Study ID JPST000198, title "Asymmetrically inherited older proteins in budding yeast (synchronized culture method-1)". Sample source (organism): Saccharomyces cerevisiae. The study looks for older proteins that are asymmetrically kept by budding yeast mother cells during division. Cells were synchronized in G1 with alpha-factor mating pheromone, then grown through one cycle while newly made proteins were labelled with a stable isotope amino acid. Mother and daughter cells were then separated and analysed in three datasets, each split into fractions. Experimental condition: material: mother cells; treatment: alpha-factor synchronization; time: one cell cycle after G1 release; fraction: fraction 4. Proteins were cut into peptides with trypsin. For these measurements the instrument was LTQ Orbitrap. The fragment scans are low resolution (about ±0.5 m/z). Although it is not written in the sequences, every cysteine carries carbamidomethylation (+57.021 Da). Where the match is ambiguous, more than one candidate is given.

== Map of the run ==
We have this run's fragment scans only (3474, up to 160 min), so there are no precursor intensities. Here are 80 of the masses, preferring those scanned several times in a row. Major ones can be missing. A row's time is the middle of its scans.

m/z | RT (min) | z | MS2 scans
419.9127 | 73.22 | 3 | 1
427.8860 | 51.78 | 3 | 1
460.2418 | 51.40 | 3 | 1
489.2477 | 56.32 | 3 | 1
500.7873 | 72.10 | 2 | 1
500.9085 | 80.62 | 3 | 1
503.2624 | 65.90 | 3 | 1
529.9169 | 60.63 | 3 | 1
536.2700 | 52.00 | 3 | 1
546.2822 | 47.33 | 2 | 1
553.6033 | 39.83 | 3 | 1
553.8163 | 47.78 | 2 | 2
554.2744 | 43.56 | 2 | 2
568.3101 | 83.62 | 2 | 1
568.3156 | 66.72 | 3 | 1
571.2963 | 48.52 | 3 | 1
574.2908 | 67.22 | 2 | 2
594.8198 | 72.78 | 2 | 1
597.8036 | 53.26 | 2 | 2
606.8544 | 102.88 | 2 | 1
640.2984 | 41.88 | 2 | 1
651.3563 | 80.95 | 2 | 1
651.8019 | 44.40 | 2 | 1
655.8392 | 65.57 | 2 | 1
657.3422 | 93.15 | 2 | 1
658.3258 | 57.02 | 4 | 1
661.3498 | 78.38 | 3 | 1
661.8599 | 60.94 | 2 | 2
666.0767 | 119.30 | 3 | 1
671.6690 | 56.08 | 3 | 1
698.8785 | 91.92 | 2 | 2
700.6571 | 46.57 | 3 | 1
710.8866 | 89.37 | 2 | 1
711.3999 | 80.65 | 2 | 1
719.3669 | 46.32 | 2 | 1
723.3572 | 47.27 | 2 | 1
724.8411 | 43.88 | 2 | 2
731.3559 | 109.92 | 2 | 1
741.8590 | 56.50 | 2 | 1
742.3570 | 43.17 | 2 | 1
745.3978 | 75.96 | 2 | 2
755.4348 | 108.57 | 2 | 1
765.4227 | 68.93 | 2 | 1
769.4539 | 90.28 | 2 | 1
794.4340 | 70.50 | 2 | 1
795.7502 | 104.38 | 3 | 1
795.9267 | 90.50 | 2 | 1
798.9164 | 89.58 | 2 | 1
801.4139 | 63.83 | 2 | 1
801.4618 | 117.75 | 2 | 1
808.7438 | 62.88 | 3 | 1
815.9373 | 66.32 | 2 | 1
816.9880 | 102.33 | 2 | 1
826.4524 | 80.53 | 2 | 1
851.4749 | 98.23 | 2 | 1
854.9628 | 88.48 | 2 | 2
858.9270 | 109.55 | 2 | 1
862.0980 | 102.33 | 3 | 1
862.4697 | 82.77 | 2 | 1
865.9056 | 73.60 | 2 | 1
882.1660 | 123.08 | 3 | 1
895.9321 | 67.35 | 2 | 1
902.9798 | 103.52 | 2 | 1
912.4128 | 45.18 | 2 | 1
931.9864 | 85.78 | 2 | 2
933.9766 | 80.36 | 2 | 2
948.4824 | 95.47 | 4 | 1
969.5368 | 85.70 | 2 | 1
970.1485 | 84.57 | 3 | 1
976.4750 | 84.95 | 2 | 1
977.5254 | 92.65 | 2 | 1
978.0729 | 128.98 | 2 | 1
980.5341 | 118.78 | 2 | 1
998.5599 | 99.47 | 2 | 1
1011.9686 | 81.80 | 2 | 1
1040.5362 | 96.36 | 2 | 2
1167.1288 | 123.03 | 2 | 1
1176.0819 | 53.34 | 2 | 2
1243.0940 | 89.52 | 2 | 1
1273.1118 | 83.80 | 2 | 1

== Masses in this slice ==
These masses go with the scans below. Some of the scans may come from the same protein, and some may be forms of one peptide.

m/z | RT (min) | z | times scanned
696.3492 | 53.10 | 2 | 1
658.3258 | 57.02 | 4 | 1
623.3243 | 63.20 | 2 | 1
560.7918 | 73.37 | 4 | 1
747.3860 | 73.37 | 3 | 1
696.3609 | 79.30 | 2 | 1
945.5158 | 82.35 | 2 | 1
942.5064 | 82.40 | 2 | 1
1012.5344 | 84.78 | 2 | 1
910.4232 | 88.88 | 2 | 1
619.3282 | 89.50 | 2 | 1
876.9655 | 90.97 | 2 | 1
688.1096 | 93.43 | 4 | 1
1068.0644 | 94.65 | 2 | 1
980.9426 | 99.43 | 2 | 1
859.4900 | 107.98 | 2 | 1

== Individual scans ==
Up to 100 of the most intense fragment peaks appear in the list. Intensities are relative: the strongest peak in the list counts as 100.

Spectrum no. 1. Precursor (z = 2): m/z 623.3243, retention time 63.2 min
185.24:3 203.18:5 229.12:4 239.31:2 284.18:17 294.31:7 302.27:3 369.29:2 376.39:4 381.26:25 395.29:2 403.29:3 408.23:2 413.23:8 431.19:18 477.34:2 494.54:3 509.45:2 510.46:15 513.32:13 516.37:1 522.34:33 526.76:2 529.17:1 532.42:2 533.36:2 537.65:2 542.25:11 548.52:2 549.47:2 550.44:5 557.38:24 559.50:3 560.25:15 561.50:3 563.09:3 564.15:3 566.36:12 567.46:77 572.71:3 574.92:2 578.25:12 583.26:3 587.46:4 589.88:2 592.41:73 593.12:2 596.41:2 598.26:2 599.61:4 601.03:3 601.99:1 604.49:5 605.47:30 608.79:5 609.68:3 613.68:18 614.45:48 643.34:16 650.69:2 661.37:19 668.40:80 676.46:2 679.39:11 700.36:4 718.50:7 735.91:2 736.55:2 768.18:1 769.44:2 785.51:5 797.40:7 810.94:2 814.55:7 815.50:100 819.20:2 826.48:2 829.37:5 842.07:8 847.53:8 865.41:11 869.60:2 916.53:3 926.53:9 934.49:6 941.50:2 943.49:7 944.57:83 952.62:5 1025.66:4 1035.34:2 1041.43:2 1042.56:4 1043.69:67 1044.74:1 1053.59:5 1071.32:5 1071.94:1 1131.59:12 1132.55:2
Peptide candidates:
1. TTVEFTGESLR[Label:13C(6)] (0.99)
Source protein: V-type proton ATPase subunit B (VMA2, P16140)
Assigned peaks: 185.24 = b2-H2O, 203.18 = b2, 284.18 = b3-H2O or y5++, 294.31 = y2, 302.27 = b3, 381.26 = y3, 403.29 = a4, 413.23 = b4-H2O, 431.19 = b4, 510.46 = y4, 513.32 = y9-H2O++, 522.34 = y9++, 560.25 = b5-H2O, 567.46 = y5, 578.25 = b5, 614.45 = precursor-H2O++, 661.37 = b6-H2O, 668.40 = y6, 679.39 = b6, 718.50 = b7-H2O, 736.55 = b7, 797.40 = y7-H2O, 815.50 = y7, 847.53 = b8-H2O, 865.41 = b8, 926.53 = y8-H2O, 934.49 = b9-H2O, 944.57 = y8, 952.62 = b9, 1025.66 = y9-H2O, 1043.69 = y9, 1044.74 = y9 iso1

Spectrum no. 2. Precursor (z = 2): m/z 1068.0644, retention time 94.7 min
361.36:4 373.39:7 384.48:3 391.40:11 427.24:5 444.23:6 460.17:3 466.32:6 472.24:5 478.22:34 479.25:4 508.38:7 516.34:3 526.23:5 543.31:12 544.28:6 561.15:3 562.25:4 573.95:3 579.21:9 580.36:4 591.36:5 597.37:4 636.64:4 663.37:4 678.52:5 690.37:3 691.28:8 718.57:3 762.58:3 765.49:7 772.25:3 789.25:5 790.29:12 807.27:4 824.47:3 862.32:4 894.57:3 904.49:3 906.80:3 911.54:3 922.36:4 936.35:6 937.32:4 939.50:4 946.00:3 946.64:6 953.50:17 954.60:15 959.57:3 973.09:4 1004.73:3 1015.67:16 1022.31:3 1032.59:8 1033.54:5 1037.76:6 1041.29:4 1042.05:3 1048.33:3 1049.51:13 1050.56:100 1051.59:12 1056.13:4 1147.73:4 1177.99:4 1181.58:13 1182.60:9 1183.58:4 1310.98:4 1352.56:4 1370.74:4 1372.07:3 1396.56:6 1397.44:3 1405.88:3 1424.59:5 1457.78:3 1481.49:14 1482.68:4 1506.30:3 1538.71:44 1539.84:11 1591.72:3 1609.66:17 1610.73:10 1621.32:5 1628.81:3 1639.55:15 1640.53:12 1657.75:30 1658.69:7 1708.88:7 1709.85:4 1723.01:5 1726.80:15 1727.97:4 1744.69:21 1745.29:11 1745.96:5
Peptide candidates:
1. IISVLAGGNELDSTSSLSPFK (0.99)
Source protein: Endoplasmic reticulum junction formation protein lunapark (LNP1, P38878)
Assigned peaks: 391.40 = y3, 460.17 = y4-H2O, 478.22 = y4, 479.25 = y4 iso1, 508.38 = b5-H2O, 579.21 = b6-H2O, 580.36 = b6-H2O iso1, 591.36 = y5, 597.37 = b6, 678.52 = y6, 765.49 = y7, 953.50 = y9, 1049.51 = b11-H2O, 1050.56 = b11-NH3, 1051.59 = b11-NH3 iso1, 1181.58 = y11, 1370.74 = b14, 1424.59 = y13, 1457.78 = b15, 1481.49 = y14, 1482.68 = y14 iso1, 1538.71 = y15, 1539.84 = y15 iso1, 1591.72 = y16-H2O, 1609.66 = y16, 1610.73 = y16 iso1, 1657.75 = b17, 1658.69 = b17 iso1, 1726.80 = b18-H2O, 1744.69 = b18

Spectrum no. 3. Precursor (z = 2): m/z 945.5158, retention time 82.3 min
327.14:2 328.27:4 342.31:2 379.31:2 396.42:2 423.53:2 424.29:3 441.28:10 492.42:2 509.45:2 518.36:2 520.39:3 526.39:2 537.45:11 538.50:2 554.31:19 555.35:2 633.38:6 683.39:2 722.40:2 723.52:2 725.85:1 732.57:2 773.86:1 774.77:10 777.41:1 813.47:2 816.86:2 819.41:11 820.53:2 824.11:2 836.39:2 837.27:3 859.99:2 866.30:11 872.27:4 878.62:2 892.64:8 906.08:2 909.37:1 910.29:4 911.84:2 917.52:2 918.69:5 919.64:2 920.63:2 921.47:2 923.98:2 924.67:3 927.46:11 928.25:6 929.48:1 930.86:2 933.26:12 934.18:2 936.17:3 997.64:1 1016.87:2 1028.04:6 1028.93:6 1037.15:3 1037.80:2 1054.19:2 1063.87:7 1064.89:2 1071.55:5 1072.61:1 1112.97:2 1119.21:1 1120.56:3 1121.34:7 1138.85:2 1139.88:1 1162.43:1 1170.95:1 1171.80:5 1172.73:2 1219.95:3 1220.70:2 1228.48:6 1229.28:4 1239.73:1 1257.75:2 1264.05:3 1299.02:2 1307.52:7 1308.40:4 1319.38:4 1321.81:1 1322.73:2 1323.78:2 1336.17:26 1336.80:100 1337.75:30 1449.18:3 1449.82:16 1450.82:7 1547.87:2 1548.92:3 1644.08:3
Peptide candidates:
1. INNVIPTTVLSVDEQNK[Label:13C(6)] (0.75)
Source protein: rRNA biogenesis protein RRP5 (RRP5, Q05022), if the peptide is right
Assigned peaks: 424.29 = b4-NH3, 441.28 = b4, 526.39 = a5, 537.45 = b5-NH3, 538.50 = b5-NH3 iso1, 554.31 = b5, 555.35 = b5 iso1, 633.38 = b6-H2O, 774.77 = y14++, 836.39 = b8-NH3, 924.67 = a9, 1120.56 = y10-H2O, 1336.80 = y12, 1337.75 = y12 iso1, 1449.82 = y13, 1450.82 = y13 iso1, 1548.92 = y14

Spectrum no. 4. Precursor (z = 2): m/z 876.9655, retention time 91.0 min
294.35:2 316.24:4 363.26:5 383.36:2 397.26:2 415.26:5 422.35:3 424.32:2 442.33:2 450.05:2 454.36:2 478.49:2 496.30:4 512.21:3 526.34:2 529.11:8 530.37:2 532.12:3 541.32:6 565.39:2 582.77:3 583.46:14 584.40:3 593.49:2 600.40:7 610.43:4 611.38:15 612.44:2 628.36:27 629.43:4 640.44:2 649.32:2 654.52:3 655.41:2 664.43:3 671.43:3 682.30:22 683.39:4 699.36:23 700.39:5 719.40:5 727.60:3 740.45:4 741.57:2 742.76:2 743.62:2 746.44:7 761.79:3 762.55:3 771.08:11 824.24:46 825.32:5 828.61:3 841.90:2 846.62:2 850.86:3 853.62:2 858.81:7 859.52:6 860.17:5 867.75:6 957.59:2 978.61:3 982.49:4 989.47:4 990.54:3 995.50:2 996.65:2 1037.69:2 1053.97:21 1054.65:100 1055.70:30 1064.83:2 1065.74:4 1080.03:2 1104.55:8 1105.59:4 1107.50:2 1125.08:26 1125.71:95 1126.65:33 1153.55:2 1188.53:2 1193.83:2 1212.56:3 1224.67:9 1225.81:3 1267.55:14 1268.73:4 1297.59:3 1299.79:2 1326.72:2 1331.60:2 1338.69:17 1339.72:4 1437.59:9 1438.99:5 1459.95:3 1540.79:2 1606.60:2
Peptide candidates:
1. WEVNVAPESTVLQFK[Label:13C(6)] (0.99)
Source protein: Ubiquitin domain-containing protein DSK2 (DSK2, P48510)
Assigned peaks: 316.24 = b2, 397.26 = b3-H2O, 415.26 = b3, 512.21 = b4-NH3, 529.11 = b4, 541.32 = y4, 600.40 = a5, 611.38 = b5-NH3, 612.44 = b5-NH3 iso1, 628.36 = b5, 629.43 = b5 iso1, 640.44 = y5, 671.43 = a6, 682.30 = b6-NH3, 683.39 = b6-NH3 iso1, 699.36 = b6, 700.39 = b6 iso1, 828.61 = y7, 957.59 = y8, 995.50 = b9-NH3, 996.65 = b9-NH3 iso1, 1054.65 = y9, 1055.70 = y9 iso1, 1125.71 = y10, 1126.65 = y10 iso1, 1212.56 = b11, 1224.67 = y11, 1225.81 = y11 iso1, 1338.69 = y12, 1339.72 = y12 iso1, 1437.59 = y13

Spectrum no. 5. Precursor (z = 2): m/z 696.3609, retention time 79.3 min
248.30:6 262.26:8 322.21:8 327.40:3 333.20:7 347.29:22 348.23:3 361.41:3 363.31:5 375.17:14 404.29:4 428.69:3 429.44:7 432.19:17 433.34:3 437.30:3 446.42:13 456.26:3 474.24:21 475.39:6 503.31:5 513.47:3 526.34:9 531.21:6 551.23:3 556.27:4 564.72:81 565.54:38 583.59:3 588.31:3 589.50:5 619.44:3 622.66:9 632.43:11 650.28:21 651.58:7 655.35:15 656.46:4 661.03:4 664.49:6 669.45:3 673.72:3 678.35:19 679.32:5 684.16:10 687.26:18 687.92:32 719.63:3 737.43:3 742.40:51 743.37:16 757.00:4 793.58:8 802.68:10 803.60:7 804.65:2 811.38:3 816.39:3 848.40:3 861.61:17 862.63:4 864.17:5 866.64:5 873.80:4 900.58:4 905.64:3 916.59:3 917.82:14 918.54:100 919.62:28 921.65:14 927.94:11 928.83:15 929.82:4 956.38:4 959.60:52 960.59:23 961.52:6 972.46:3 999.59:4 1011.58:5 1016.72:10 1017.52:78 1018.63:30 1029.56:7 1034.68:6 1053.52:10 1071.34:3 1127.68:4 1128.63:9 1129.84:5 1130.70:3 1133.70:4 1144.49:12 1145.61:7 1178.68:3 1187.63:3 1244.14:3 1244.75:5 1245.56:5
Peptide candidates:
1. FGGIVGLSEYDTK[Label:13C(6)] (0.98)
Source protein: Phosphatidylinositol transfer protein PDR17 (PDR17, P53844)
Assigned peaks: 262.26 = b3, 347.29 = a4, 375.17 = b4, 456.26 = b5-H2O, 474.24 = b5, 475.39 = b5 iso1, 503.31 = a6, 531.21 = b6, 687.26 = precursor-H2O++, 918.54 = y8, 919.62 = y8 iso1, 999.59 = y9-H2O, 1017.52 = y9, 1018.63 = y9 iso1, 1187.63 = y11, 1244.75 = y12

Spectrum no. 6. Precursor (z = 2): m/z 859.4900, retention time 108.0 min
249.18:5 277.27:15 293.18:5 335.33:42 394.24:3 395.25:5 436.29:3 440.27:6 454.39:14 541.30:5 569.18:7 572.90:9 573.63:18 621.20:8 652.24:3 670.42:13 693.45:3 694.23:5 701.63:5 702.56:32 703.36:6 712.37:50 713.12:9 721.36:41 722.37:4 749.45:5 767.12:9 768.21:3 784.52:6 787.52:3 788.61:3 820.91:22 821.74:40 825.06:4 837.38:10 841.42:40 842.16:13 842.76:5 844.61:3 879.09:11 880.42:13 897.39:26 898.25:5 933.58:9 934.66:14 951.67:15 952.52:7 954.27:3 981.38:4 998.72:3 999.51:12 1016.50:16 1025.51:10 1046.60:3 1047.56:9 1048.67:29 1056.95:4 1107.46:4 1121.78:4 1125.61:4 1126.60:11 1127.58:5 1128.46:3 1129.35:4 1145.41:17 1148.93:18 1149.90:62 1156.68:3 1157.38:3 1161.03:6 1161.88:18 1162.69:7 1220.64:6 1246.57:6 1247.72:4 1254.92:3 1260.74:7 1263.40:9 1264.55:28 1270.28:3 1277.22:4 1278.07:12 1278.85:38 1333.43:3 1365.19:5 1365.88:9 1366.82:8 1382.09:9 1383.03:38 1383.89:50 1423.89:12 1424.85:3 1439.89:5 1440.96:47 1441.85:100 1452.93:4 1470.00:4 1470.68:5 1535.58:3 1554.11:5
Peptide candidates:
1. RIAVLERLPNFFDK (0.90)
Source protein: eIF-2-alpha kinase activator GCN1 (GCN1, P33892)
Assigned peaks: 440.27 = b4, 670.42 = y5, 749.45 = y6-H2O, 767.12 = y6, 768.21 = y6 iso1, 880.42 = y7, 933.58 = b8-H2O, 934.66 = b8-NH3, 951.67 = b8, 952.52 = b8 iso1, 1048.67 = b9, 1260.74 = y10-H2O, 1278.85 = y10, 1439.89 = b12-NH3

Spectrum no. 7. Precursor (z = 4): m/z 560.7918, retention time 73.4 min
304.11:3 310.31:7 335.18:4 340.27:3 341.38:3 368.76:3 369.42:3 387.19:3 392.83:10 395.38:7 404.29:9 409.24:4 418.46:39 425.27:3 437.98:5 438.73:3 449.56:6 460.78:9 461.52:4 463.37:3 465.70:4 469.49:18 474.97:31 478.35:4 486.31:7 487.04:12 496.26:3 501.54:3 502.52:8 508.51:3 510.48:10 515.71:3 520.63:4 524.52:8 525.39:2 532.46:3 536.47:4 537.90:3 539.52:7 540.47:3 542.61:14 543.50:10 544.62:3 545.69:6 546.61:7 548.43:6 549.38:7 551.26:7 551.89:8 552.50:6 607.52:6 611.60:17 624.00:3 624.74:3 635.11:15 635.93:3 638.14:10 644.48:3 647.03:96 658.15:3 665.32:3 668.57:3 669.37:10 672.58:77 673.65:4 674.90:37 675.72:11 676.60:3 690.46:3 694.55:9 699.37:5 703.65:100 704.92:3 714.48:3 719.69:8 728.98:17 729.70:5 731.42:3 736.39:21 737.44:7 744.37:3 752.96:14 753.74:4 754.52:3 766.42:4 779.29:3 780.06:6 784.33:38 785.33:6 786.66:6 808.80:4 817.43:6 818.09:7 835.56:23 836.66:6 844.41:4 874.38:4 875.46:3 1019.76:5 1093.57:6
Peptide candidates:
1. VHQIEEVLAKPVIDDEDYK (0.99)
Source protein: Ubiquitin carboxyl-terminal hydrolase 1 (UBP1, P25037)
Assigned peaks: 310.31 = y2, 392.83 = y6++, 418.46 = b7++, 425.27 = y3, 469.49 = y12+++, 474.97 = b8++, 478.35 = b4, 510.48 = b9++, 607.52 = b5, 611.60 = y10++, 647.03 = y11++, 669.37 = y5, 672.58 = b12++, 694.55 = y12-H2O++, 703.65 = y12++, 728.98 = b13++, 736.39 = b6, 737.44 = b6 iso1, 752.96 = y13++, 784.33 = y6, 785.33 = y6 iso1, 835.56 = b7, 836.66 = b7 iso1, 1093.57 = y9

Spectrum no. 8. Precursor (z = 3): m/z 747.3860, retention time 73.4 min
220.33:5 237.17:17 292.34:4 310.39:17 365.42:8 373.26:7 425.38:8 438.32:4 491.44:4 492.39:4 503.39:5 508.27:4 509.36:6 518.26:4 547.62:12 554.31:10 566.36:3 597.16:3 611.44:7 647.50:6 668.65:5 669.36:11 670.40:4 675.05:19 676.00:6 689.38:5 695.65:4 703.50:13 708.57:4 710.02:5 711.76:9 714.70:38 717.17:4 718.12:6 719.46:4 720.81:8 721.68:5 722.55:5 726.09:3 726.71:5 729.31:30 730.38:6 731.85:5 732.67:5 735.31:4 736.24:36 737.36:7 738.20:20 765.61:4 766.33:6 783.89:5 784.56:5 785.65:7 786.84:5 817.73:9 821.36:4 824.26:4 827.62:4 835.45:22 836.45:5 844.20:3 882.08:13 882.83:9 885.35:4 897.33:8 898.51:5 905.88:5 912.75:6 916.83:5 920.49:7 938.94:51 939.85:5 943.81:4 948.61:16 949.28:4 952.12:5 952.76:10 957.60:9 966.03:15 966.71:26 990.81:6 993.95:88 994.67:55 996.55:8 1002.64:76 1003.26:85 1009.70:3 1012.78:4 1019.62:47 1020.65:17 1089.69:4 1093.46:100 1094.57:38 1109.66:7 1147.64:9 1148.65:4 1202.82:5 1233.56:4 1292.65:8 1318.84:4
Same neutral mass as scan 7, in a different charge state and at about the same time. The peaks in common include that scan's b7, b13++, y2, y3, y5, y9, y10++ and y12++.
Peptide candidates:
1. VHQIEEVLAKPVIDDEDYK (0.99)
Source protein: Ubiquitin carboxyl-terminal hydrolase 1 (UBP1, P25037)
Assigned peaks: 237.17 = b2, 310.39 = y2, 425.38 = y3, 547.62 = y9++, 554.31 = y4, 611.44 = y10++, 669.36 = y5, 670.40 = y5 iso1, 703.50 = y12++, 714.70 = y18+++, 729.31 = b13++, 766.33 = y6-H2O, 817.73 = y14++, 835.45 = b7, 836.45 = b7 iso1, 844.20 = b15++, 882.08 = y15++, 938.94 = y16++, 948.61 = b8, 966.03 = b17++, 996.55 = y8, 1002.64 = y17++, 1019.62 = b9, 1020.65 = b9 iso1, 1093.46 = y9, 1094.57 = y9 iso1, 1147.64 = b10, 1148.65 = b10 iso1, 1292.65 = y11

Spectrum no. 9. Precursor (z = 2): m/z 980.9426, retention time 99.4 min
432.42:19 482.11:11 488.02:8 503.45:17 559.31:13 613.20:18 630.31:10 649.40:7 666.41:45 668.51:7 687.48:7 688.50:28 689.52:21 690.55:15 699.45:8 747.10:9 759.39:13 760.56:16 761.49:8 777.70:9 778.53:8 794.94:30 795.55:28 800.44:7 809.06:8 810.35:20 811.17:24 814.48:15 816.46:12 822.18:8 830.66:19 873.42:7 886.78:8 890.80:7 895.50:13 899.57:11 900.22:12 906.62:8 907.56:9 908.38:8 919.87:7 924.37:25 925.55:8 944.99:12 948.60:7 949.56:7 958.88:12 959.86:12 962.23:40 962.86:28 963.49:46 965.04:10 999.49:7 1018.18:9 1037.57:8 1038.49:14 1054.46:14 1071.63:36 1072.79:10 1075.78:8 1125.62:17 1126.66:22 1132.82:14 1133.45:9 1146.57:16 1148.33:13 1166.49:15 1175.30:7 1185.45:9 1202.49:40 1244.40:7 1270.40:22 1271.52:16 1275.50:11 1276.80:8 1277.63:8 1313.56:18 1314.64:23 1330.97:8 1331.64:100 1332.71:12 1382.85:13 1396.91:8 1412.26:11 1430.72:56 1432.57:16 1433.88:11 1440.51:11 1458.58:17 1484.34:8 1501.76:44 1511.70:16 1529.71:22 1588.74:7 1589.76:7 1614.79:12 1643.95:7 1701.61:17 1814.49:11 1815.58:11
Peptide candidates:
1. MQSIAVEMFEEYANGNK (0.99)
Source protein: Alanine/arginine aminopeptidase (AAP1, P37898)
Assigned peaks: 432.42 = y4, 503.45 = y5 or a5, 630.31 = b6, 649.40 = y6-NH3, 666.41 = y6, 759.39 = b7, 795.55 = y7, 873.42 = b8-NH3, 924.37 = y8, 925.55 = y8 iso1, 1037.57 = b9, 1054.46 = y9-NH3, 1071.63 = y9, 1072.79 = y9 iso1, 1166.49 = b10, 1202.49 = y10, 1277.63 = b11-H2O, 1313.56 = y11-H2O, 1314.64 = y11-NH3, 1331.64 = y11, 1332.71 = y11 iso1, 1430.72 = y12, 1458.58 = b12, 1501.76 = y13, 1511.70 = b13-H2O, 1529.71 = b13, 1614.79 = y14, 1643.95 = b14

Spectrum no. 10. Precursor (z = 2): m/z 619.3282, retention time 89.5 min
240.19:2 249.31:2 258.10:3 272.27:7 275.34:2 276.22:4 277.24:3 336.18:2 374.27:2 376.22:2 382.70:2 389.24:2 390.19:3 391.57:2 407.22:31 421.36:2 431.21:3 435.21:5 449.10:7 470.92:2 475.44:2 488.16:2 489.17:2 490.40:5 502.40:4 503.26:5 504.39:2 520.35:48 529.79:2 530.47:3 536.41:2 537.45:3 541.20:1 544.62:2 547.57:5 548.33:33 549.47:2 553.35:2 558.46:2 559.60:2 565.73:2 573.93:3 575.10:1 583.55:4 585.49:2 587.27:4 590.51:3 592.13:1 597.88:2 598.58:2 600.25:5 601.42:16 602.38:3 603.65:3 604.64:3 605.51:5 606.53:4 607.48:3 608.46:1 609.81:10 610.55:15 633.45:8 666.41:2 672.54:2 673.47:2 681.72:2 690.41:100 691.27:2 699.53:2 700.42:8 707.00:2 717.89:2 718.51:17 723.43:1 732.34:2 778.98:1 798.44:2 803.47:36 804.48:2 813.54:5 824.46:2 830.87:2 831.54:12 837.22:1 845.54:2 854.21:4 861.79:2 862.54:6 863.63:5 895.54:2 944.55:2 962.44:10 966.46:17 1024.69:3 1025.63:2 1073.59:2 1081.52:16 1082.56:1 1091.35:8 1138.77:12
Peptide candidates:
1. VGDYLGILMEK (0.99)
Source protein: eIF-2-alpha kinase activator GCN1 (GCN1, P33892)
Assigned peaks: 258.10 = y2-H2O, 272.27 = b3, 276.22 = y2, 390.19 = y3-NH3, 407.22 = y3, 435.21 = b4, 503.26 = y4-NH3, 504.39 = y4-NH3 iso1, 520.35 = y4, 548.33 = b5, 549.47 = b5 iso1, 587.27 = b6-H2O, 605.51 = b6, 610.55 = precursor-H2O++, 633.45 = y5, 690.41 = y6, 691.27 = y6 iso1, 700.42 = b7-H2O, 718.51 = b7, 803.47 = y7, 804.48 = y7 iso1, 813.54 = b8-H2O, 831.54 = b8, 944.55 = b9-H2O, 962.44 = b9, 966.46 = y8, 1081.52 = y9, 1082.56 = y9 iso1, 1091.35 = b10, 1138.77 = y10

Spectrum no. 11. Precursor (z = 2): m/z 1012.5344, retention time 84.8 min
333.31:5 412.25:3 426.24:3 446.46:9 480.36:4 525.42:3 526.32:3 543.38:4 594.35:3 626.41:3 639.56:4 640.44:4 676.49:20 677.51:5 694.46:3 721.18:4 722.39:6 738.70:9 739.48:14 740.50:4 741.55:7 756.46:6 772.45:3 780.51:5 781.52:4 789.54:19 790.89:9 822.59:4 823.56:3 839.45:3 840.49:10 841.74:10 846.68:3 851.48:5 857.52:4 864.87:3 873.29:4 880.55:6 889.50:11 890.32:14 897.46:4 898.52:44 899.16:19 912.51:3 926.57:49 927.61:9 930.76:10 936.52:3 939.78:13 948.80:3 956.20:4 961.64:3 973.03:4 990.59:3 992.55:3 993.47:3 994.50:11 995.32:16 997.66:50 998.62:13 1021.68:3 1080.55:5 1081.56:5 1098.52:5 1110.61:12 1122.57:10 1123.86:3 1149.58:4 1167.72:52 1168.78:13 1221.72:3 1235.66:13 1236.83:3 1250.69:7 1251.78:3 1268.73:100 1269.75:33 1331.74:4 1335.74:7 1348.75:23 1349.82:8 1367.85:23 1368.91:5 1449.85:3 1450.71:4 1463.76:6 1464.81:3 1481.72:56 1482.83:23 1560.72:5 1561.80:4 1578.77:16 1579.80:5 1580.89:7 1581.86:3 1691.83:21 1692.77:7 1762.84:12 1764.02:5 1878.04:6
Peptide candidates:
1. LDNTVNVTGLAHITEIADK (0.99)
Source protein: rRNA biogenesis protein RRP5 (RRP5, Q05022)
Assigned peaks: 333.31 = y3, 426.24 = b4-H2O, 446.46 = y4, 525.42 = b5-H2O, 543.38 = b5, 640.44 = b6-NH3, 676.49 = y6, 677.51 = y6 iso1, 739.48 = b7-NH3, 740.50 = b7-NH3 iso1, 741.55 = y14++, 756.46 = b7, 772.45 = y7-NH3, 789.54 = y7, 790.89 = y15++, 839.45 = b8-H2O, 840.49 = b8-NH3, 841.74 = y16++, 857.52 = b8, 889.50 = y17-H2O++, 897.46 = b9-NH3, 898.52 = y17++, 926.57 = y8, 927.61 = y8 iso1, 939.78 = b18++, 956.20 = y18++, 997.66 = y9, 998.62 = y9 iso1, 1080.55 = b11-H2O, 1098.52 = b11, 1110.61 = y10, 1149.58 = y11-H2O, 1167.72 = y11, 1168.78 = y11 iso1, 1235.66 = b12, 1236.83 = b12 iso1, 1250.69 = y12-H2O, 1268.73 = y12, 1269.75 = y12 iso1, 1331.74 = b13-NH3, 1348.75 = b13, 1349.82 = b13 iso1, 1367.85 = y13, 1368.91 = y13 iso1, 1449.85 = b14, 1450.71 = b14 iso1, 1463.76 = y14-H2O, 1481.72 = y14, 1482.83 = y14 iso1, 1560.72 = b15-H2O, 1578.77 = b15, 1579.80 = b15 iso1, 1580.89 = y15, 1581.86 = y15 iso1, 1691.83 = b16, 1692.77 = b16 iso1, 1762.84 = b17, 1764.02 = b17 iso1, 1878.04 = b18

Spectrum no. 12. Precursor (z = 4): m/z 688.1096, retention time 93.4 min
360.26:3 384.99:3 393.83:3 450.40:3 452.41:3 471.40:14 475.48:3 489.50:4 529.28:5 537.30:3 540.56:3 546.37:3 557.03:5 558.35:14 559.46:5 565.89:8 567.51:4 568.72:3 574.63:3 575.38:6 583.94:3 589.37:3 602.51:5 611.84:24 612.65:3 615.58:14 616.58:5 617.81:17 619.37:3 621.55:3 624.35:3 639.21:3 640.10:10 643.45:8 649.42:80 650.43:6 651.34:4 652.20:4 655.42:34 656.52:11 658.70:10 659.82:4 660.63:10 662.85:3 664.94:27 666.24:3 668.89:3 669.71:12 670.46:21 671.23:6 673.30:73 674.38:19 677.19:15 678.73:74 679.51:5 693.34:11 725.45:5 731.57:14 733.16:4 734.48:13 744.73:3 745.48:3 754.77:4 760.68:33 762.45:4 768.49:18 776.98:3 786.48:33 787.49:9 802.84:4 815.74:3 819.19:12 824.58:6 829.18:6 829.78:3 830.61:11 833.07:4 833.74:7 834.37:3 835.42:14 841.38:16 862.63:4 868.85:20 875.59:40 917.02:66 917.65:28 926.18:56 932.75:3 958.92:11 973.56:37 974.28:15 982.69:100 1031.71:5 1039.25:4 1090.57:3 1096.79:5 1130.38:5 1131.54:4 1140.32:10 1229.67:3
Peptide candidates:
1. DISEARPDITHQCLLTLLDSPINK (0.99)
Source protein: Ribosomal RNA small subunit methyltransferase NEP1 (EMG1, Q06287)
Assigned peaks: 471.40 = y4, 558.35 = y5, 559.46 = y5 iso1, 617.81 = b16+++, 673.30 = y6, 674.38 = y6 iso1, 731.57 = b19+++, 760.68 = b20+++, 768.49 = y7-H2O, 786.48 = y7, 787.49 = y7 iso1, 819.19 = b14++, 830.61 = b22+++, 841.38 = y22+++, 868.85 = b23+++ or y15-NH3++, 875.59 = b15++, 917.02 = b16-H2O++, 926.18 = b16++, 973.56 = b17-H2O++, 982.69 = b17++, 1140.32 = b20++

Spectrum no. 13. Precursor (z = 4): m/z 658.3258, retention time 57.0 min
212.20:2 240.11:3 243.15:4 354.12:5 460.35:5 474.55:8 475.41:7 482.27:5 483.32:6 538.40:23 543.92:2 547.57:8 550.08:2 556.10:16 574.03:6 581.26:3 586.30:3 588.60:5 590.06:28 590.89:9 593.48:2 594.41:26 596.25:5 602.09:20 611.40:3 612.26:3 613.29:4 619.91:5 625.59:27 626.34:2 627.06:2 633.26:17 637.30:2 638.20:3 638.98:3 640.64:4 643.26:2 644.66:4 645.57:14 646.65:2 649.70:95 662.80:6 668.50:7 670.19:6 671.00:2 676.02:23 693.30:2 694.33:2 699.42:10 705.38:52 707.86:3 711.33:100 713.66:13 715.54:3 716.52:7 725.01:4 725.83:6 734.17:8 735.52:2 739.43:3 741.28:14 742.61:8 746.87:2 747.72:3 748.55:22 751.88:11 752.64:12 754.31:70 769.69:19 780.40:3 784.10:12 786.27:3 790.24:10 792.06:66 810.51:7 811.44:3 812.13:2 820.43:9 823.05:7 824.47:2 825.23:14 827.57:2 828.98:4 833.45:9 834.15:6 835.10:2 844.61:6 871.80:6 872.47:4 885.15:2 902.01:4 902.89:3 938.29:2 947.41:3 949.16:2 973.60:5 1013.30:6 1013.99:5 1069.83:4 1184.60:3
Peptide candidates:
1. QELEEQAHQAQLDHEQQITQVK (0.99)
Source protein: Uncharacterized protein YGR130C (YGR130C, P53278)
Assigned peaks: 240.11 = b2-H2O, 482.27 = b4-H2O, 556.10 = y14+++ or y9++, 625.59 = y16+++, 699.42 = y6-NH3, 711.33 = y18+++, 716.52 = y6, 751.88 = b13-H2O++, 754.31 = y19+++, 769.69 = y13++, 792.06 = y20+++, 820.43 = b14-H2O++, 833.45 = y14++, 844.61 = y7, 902.01 = y15++, 973.60 = y8

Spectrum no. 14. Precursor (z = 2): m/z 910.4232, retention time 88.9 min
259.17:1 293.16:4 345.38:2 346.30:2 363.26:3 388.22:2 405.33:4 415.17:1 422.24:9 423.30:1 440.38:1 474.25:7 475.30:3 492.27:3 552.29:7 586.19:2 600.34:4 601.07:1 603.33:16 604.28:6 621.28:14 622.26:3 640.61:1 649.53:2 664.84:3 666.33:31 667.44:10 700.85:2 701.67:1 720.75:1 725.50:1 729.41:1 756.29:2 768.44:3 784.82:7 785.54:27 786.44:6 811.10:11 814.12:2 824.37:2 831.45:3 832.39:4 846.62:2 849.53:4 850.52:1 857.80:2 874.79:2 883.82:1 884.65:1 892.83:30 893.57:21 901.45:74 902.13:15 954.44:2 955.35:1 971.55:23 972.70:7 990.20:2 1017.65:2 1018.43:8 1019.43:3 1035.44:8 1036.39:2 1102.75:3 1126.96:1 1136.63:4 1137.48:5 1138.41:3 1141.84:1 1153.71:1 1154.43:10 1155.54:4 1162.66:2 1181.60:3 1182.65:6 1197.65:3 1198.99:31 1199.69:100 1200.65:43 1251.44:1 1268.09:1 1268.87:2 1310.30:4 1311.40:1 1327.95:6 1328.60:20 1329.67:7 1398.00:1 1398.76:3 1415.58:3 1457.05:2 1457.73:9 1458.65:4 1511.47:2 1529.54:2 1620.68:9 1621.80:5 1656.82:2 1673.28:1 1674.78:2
Peptide candidates:
1. QAYEEPMWLNFNGSK[Label:13C(6)] (0.99)
Source protein: Tricalbin-3 (TCB3, Q03640)
Assigned peaks: 346.30 = b3-NH3, 363.26 = b3, 474.25 = b4-H2O, 492.27 = b4, 600.34 = y10++, 603.33 = b5-H2O, 621.28 = b5, 622.26 = b5 iso1, 664.84 = y11++, 768.44 = y7-NH3, 785.54 = y7, 786.44 = y7 iso1, 811.10 = y13++, 831.45 = b7-H2O, 832.39 = b7-NH3, 849.53 = b7, 850.52 = b7 iso1, 901.45 = precursor-H2O++, 971.55 = y8, 972.70 = y8 iso1, 1018.43 = b8-NH3, 1019.43 = b8-NH3 iso1, 1035.44 = b8, 1036.39 = b8 iso1, 1181.60 = y10-H2O, 1182.65 = y10-NH3, 1199.69 = y10, 1200.65 = y10 iso1, 1328.60 = y11, 1329.67 = y11 iso1, 1457.73 = y12, 1458.65 = y12 iso1, 1620.68 = y13, 1621.80 = y13 iso1

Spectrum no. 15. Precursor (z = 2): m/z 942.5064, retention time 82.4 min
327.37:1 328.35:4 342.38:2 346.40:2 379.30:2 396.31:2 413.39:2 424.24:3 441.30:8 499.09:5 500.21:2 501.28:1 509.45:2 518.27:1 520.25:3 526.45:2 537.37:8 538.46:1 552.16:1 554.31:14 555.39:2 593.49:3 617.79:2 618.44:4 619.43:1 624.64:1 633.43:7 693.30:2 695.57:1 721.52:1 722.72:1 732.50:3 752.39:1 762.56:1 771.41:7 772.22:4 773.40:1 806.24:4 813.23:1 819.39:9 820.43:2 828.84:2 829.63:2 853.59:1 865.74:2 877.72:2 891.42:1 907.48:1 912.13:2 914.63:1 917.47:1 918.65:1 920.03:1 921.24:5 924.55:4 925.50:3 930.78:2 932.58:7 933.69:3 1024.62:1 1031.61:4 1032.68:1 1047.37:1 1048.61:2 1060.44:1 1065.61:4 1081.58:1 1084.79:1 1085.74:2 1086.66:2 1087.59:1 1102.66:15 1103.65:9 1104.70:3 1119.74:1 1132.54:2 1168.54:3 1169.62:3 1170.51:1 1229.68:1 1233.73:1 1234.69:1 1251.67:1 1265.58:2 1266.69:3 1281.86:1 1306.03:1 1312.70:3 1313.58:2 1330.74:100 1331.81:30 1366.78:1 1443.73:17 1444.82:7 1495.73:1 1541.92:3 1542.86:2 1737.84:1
Peptide candidates:
1. INNVIPTTVLSVDEQNK (0.99)
Source protein: rRNA biogenesis protein RRP5 (RRP5, Q05022)
Assigned peaks: 424.24 = b4-NH3, 441.30 = b4, 537.37 = b5-NH3, 538.46 = b5-NH3 iso1, 554.31 = b5, 555.39 = b5 iso1, 732.50 = y6, 819.39 = y7, 820.43 = y7 iso1, 924.55 = a9, 932.58 = y8, 1031.61 = y9, 1032.68 = y9 iso1, 1065.61 = b10, 1132.54 = y10, 1312.70 = y12-H2O, 1313.58 = y12-H2O iso1, 1330.74 = y12, 1331.81 = y12 iso1, 1443.73 = y13, 1444.82 = y13 iso1

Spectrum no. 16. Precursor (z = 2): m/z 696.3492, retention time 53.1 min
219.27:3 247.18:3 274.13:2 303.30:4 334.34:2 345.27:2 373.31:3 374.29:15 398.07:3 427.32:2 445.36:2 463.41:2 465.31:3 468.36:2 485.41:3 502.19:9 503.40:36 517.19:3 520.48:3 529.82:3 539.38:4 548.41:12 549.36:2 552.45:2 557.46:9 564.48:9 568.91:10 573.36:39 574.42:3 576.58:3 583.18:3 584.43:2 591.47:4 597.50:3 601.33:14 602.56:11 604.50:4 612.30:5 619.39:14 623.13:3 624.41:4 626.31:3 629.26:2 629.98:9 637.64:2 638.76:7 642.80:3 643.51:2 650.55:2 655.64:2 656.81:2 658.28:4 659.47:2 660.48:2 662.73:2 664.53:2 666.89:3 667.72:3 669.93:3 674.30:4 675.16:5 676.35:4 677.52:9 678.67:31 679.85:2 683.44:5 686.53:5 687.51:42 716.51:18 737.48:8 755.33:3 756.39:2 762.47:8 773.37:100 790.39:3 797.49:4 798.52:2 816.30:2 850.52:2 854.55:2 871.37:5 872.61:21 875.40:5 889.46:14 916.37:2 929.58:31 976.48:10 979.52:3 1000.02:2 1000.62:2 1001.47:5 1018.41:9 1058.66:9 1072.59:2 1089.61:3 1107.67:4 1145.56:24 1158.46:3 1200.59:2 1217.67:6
Peptide candidates:
1. FVSEGVGNVEAQR (0.99)
Source protein: Protein FYV6 (FYV6, P53913)
Assigned peaks: 219.27 = a2, 247.18 = b2, 303.30 = y2, 334.34 = b3, 374.29 = y3, 445.36 = b4-H2O, 463.41 = b4, 485.41 = y4-H2O, 502.19 = b5-H2O, 503.40 = y4, 564.48 = y11-H2O++, 573.36 = y11++, 584.43 = y5-H2O, 601.33 = b6-H2O, 619.39 = b6, 687.51 = precursor-H2O++, 716.51 = y6, 762.47 = a8, 773.37 = y7, 790.39 = b8, 854.55 = y8-H2O, 872.61 = y8, 889.46 = b9, 929.58 = y9, 1000.62 = b10-H2O, 1001.47 = b10-NH3, 1018.41 = b10, 1058.66 = y10, 1072.59 = b11-NH3, 1089.61 = b11, 1145.56 = y11, 1200.59 = b12-NH3, 1217.67 = b12

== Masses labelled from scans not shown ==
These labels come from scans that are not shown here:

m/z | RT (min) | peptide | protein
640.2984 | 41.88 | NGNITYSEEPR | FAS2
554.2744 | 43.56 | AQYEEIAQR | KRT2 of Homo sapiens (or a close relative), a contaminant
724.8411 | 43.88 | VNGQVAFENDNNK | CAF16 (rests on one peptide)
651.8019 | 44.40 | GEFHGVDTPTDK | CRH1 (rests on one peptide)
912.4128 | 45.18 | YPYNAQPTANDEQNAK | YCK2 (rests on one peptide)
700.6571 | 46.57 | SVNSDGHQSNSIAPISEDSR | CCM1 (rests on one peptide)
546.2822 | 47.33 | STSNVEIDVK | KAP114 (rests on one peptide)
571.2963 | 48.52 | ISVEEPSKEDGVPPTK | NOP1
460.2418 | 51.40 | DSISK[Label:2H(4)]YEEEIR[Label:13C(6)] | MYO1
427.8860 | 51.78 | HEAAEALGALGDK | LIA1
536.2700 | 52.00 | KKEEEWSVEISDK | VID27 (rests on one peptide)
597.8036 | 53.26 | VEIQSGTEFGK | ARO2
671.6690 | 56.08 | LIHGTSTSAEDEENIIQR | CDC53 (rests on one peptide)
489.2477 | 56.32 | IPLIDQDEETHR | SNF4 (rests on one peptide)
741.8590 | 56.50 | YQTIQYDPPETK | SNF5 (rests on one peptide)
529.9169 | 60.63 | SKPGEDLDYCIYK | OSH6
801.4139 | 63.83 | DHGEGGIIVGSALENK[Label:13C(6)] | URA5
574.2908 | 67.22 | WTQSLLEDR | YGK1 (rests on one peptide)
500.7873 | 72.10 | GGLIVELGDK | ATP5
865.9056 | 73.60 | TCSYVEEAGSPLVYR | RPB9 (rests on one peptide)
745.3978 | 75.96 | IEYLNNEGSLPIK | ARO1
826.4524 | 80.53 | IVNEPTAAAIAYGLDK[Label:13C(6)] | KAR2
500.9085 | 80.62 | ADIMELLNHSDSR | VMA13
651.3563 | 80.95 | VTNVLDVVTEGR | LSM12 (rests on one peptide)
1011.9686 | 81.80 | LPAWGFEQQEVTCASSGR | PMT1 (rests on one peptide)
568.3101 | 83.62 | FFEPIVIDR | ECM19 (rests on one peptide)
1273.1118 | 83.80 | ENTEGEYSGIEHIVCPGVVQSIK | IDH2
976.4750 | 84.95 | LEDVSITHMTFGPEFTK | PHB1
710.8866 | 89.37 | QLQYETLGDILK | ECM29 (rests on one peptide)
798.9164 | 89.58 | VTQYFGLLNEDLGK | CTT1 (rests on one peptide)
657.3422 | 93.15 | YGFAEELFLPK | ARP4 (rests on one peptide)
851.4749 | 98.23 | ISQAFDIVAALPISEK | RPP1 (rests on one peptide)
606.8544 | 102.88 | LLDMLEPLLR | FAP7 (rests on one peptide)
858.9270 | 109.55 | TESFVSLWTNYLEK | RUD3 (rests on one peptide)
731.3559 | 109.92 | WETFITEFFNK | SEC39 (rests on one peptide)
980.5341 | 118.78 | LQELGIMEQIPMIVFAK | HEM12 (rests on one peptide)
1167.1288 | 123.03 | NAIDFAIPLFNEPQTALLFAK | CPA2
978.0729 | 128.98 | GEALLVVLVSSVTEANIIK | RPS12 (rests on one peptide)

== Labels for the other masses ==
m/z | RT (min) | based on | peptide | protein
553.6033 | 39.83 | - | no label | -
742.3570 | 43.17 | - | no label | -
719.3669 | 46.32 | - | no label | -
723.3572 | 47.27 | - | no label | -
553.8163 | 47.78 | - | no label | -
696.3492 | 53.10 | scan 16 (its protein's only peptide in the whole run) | FVSEGVGNVEAQR | FYV6 (rests on one peptide)
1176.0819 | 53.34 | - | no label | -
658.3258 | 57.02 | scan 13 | QELEEQAHQAQLDHEQQITQVK | YGR130C
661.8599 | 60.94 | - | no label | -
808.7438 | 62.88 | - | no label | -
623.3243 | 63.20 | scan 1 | TTVEFTGESLR[Label:13C(6)] | VMA2
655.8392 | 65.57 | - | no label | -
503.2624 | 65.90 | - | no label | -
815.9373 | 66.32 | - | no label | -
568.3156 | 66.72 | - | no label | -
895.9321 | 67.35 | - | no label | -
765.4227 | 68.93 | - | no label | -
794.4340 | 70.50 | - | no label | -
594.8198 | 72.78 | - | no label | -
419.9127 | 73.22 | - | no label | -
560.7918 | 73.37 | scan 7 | VHQIEEVLAKPVIDDEDYK | UBP1
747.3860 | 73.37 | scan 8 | VHQIEEVLAKPVIDDEDYK | UBP1
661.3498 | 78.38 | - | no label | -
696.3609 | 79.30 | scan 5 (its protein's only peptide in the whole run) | FGGIVGLSEYDTK[Label:13C(6)] | PDR17 (rests on one peptide)
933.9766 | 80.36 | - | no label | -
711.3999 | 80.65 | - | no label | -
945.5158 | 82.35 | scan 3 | INNVIPTTVLSVDEQNK[Label:13C(6)] (uncertain) | RRP5, if the peptide is right
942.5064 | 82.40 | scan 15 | INNVIPTTVLSVDEQNK | RRP5
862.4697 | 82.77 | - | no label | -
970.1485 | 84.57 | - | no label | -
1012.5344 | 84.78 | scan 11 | LDNTVNVTGLAHITEIADK | RRP5
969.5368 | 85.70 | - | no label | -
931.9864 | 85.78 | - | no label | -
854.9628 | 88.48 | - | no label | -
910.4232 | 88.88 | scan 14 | QAYEEPMWLNFNGSK[Label:13C(6)] | TCB3
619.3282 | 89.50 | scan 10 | VGDYLGILMEK | GCN1
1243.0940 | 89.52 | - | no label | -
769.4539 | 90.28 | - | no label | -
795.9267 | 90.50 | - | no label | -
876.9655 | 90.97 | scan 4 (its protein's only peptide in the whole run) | WEVNVAPESTVLQFK[Label:13C(6)] | DSK2 (rests on one peptide)
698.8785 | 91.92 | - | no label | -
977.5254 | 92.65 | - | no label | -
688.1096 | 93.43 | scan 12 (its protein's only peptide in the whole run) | DISEARPDITHQCLLTLLDSPINK | EMG1 (rests on one peptide)
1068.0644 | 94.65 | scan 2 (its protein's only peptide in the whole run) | IISVLAGGNELDSTSSLSPFK | LNP1 (rests on one peptide)
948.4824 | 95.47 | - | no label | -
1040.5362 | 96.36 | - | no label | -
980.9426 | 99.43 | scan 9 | MQSIAVEMFEEYANGNK | AAP1
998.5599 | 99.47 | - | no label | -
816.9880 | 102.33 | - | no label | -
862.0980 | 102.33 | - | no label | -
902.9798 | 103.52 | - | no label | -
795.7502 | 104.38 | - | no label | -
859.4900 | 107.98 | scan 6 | RIAVLERLPNFFDK | GCN1
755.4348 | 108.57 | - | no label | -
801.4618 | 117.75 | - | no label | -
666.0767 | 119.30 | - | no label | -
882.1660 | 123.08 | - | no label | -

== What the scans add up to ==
- Scans 6 and 10: 2 peptides of eIF-2-alpha kinase activator GCN1 (GCN1, P33892). These scans cover residues 1323-1333 and 2118-2131 of its 2672 residues.
- Scans 11 and 15: 2 peptides of rRNA biogenesis protein RRP5 (RRP5, Q05022). These scans cover residues 1136-1152 and 1284-1302 of its 1729 residues. Scan 3 may belong here too.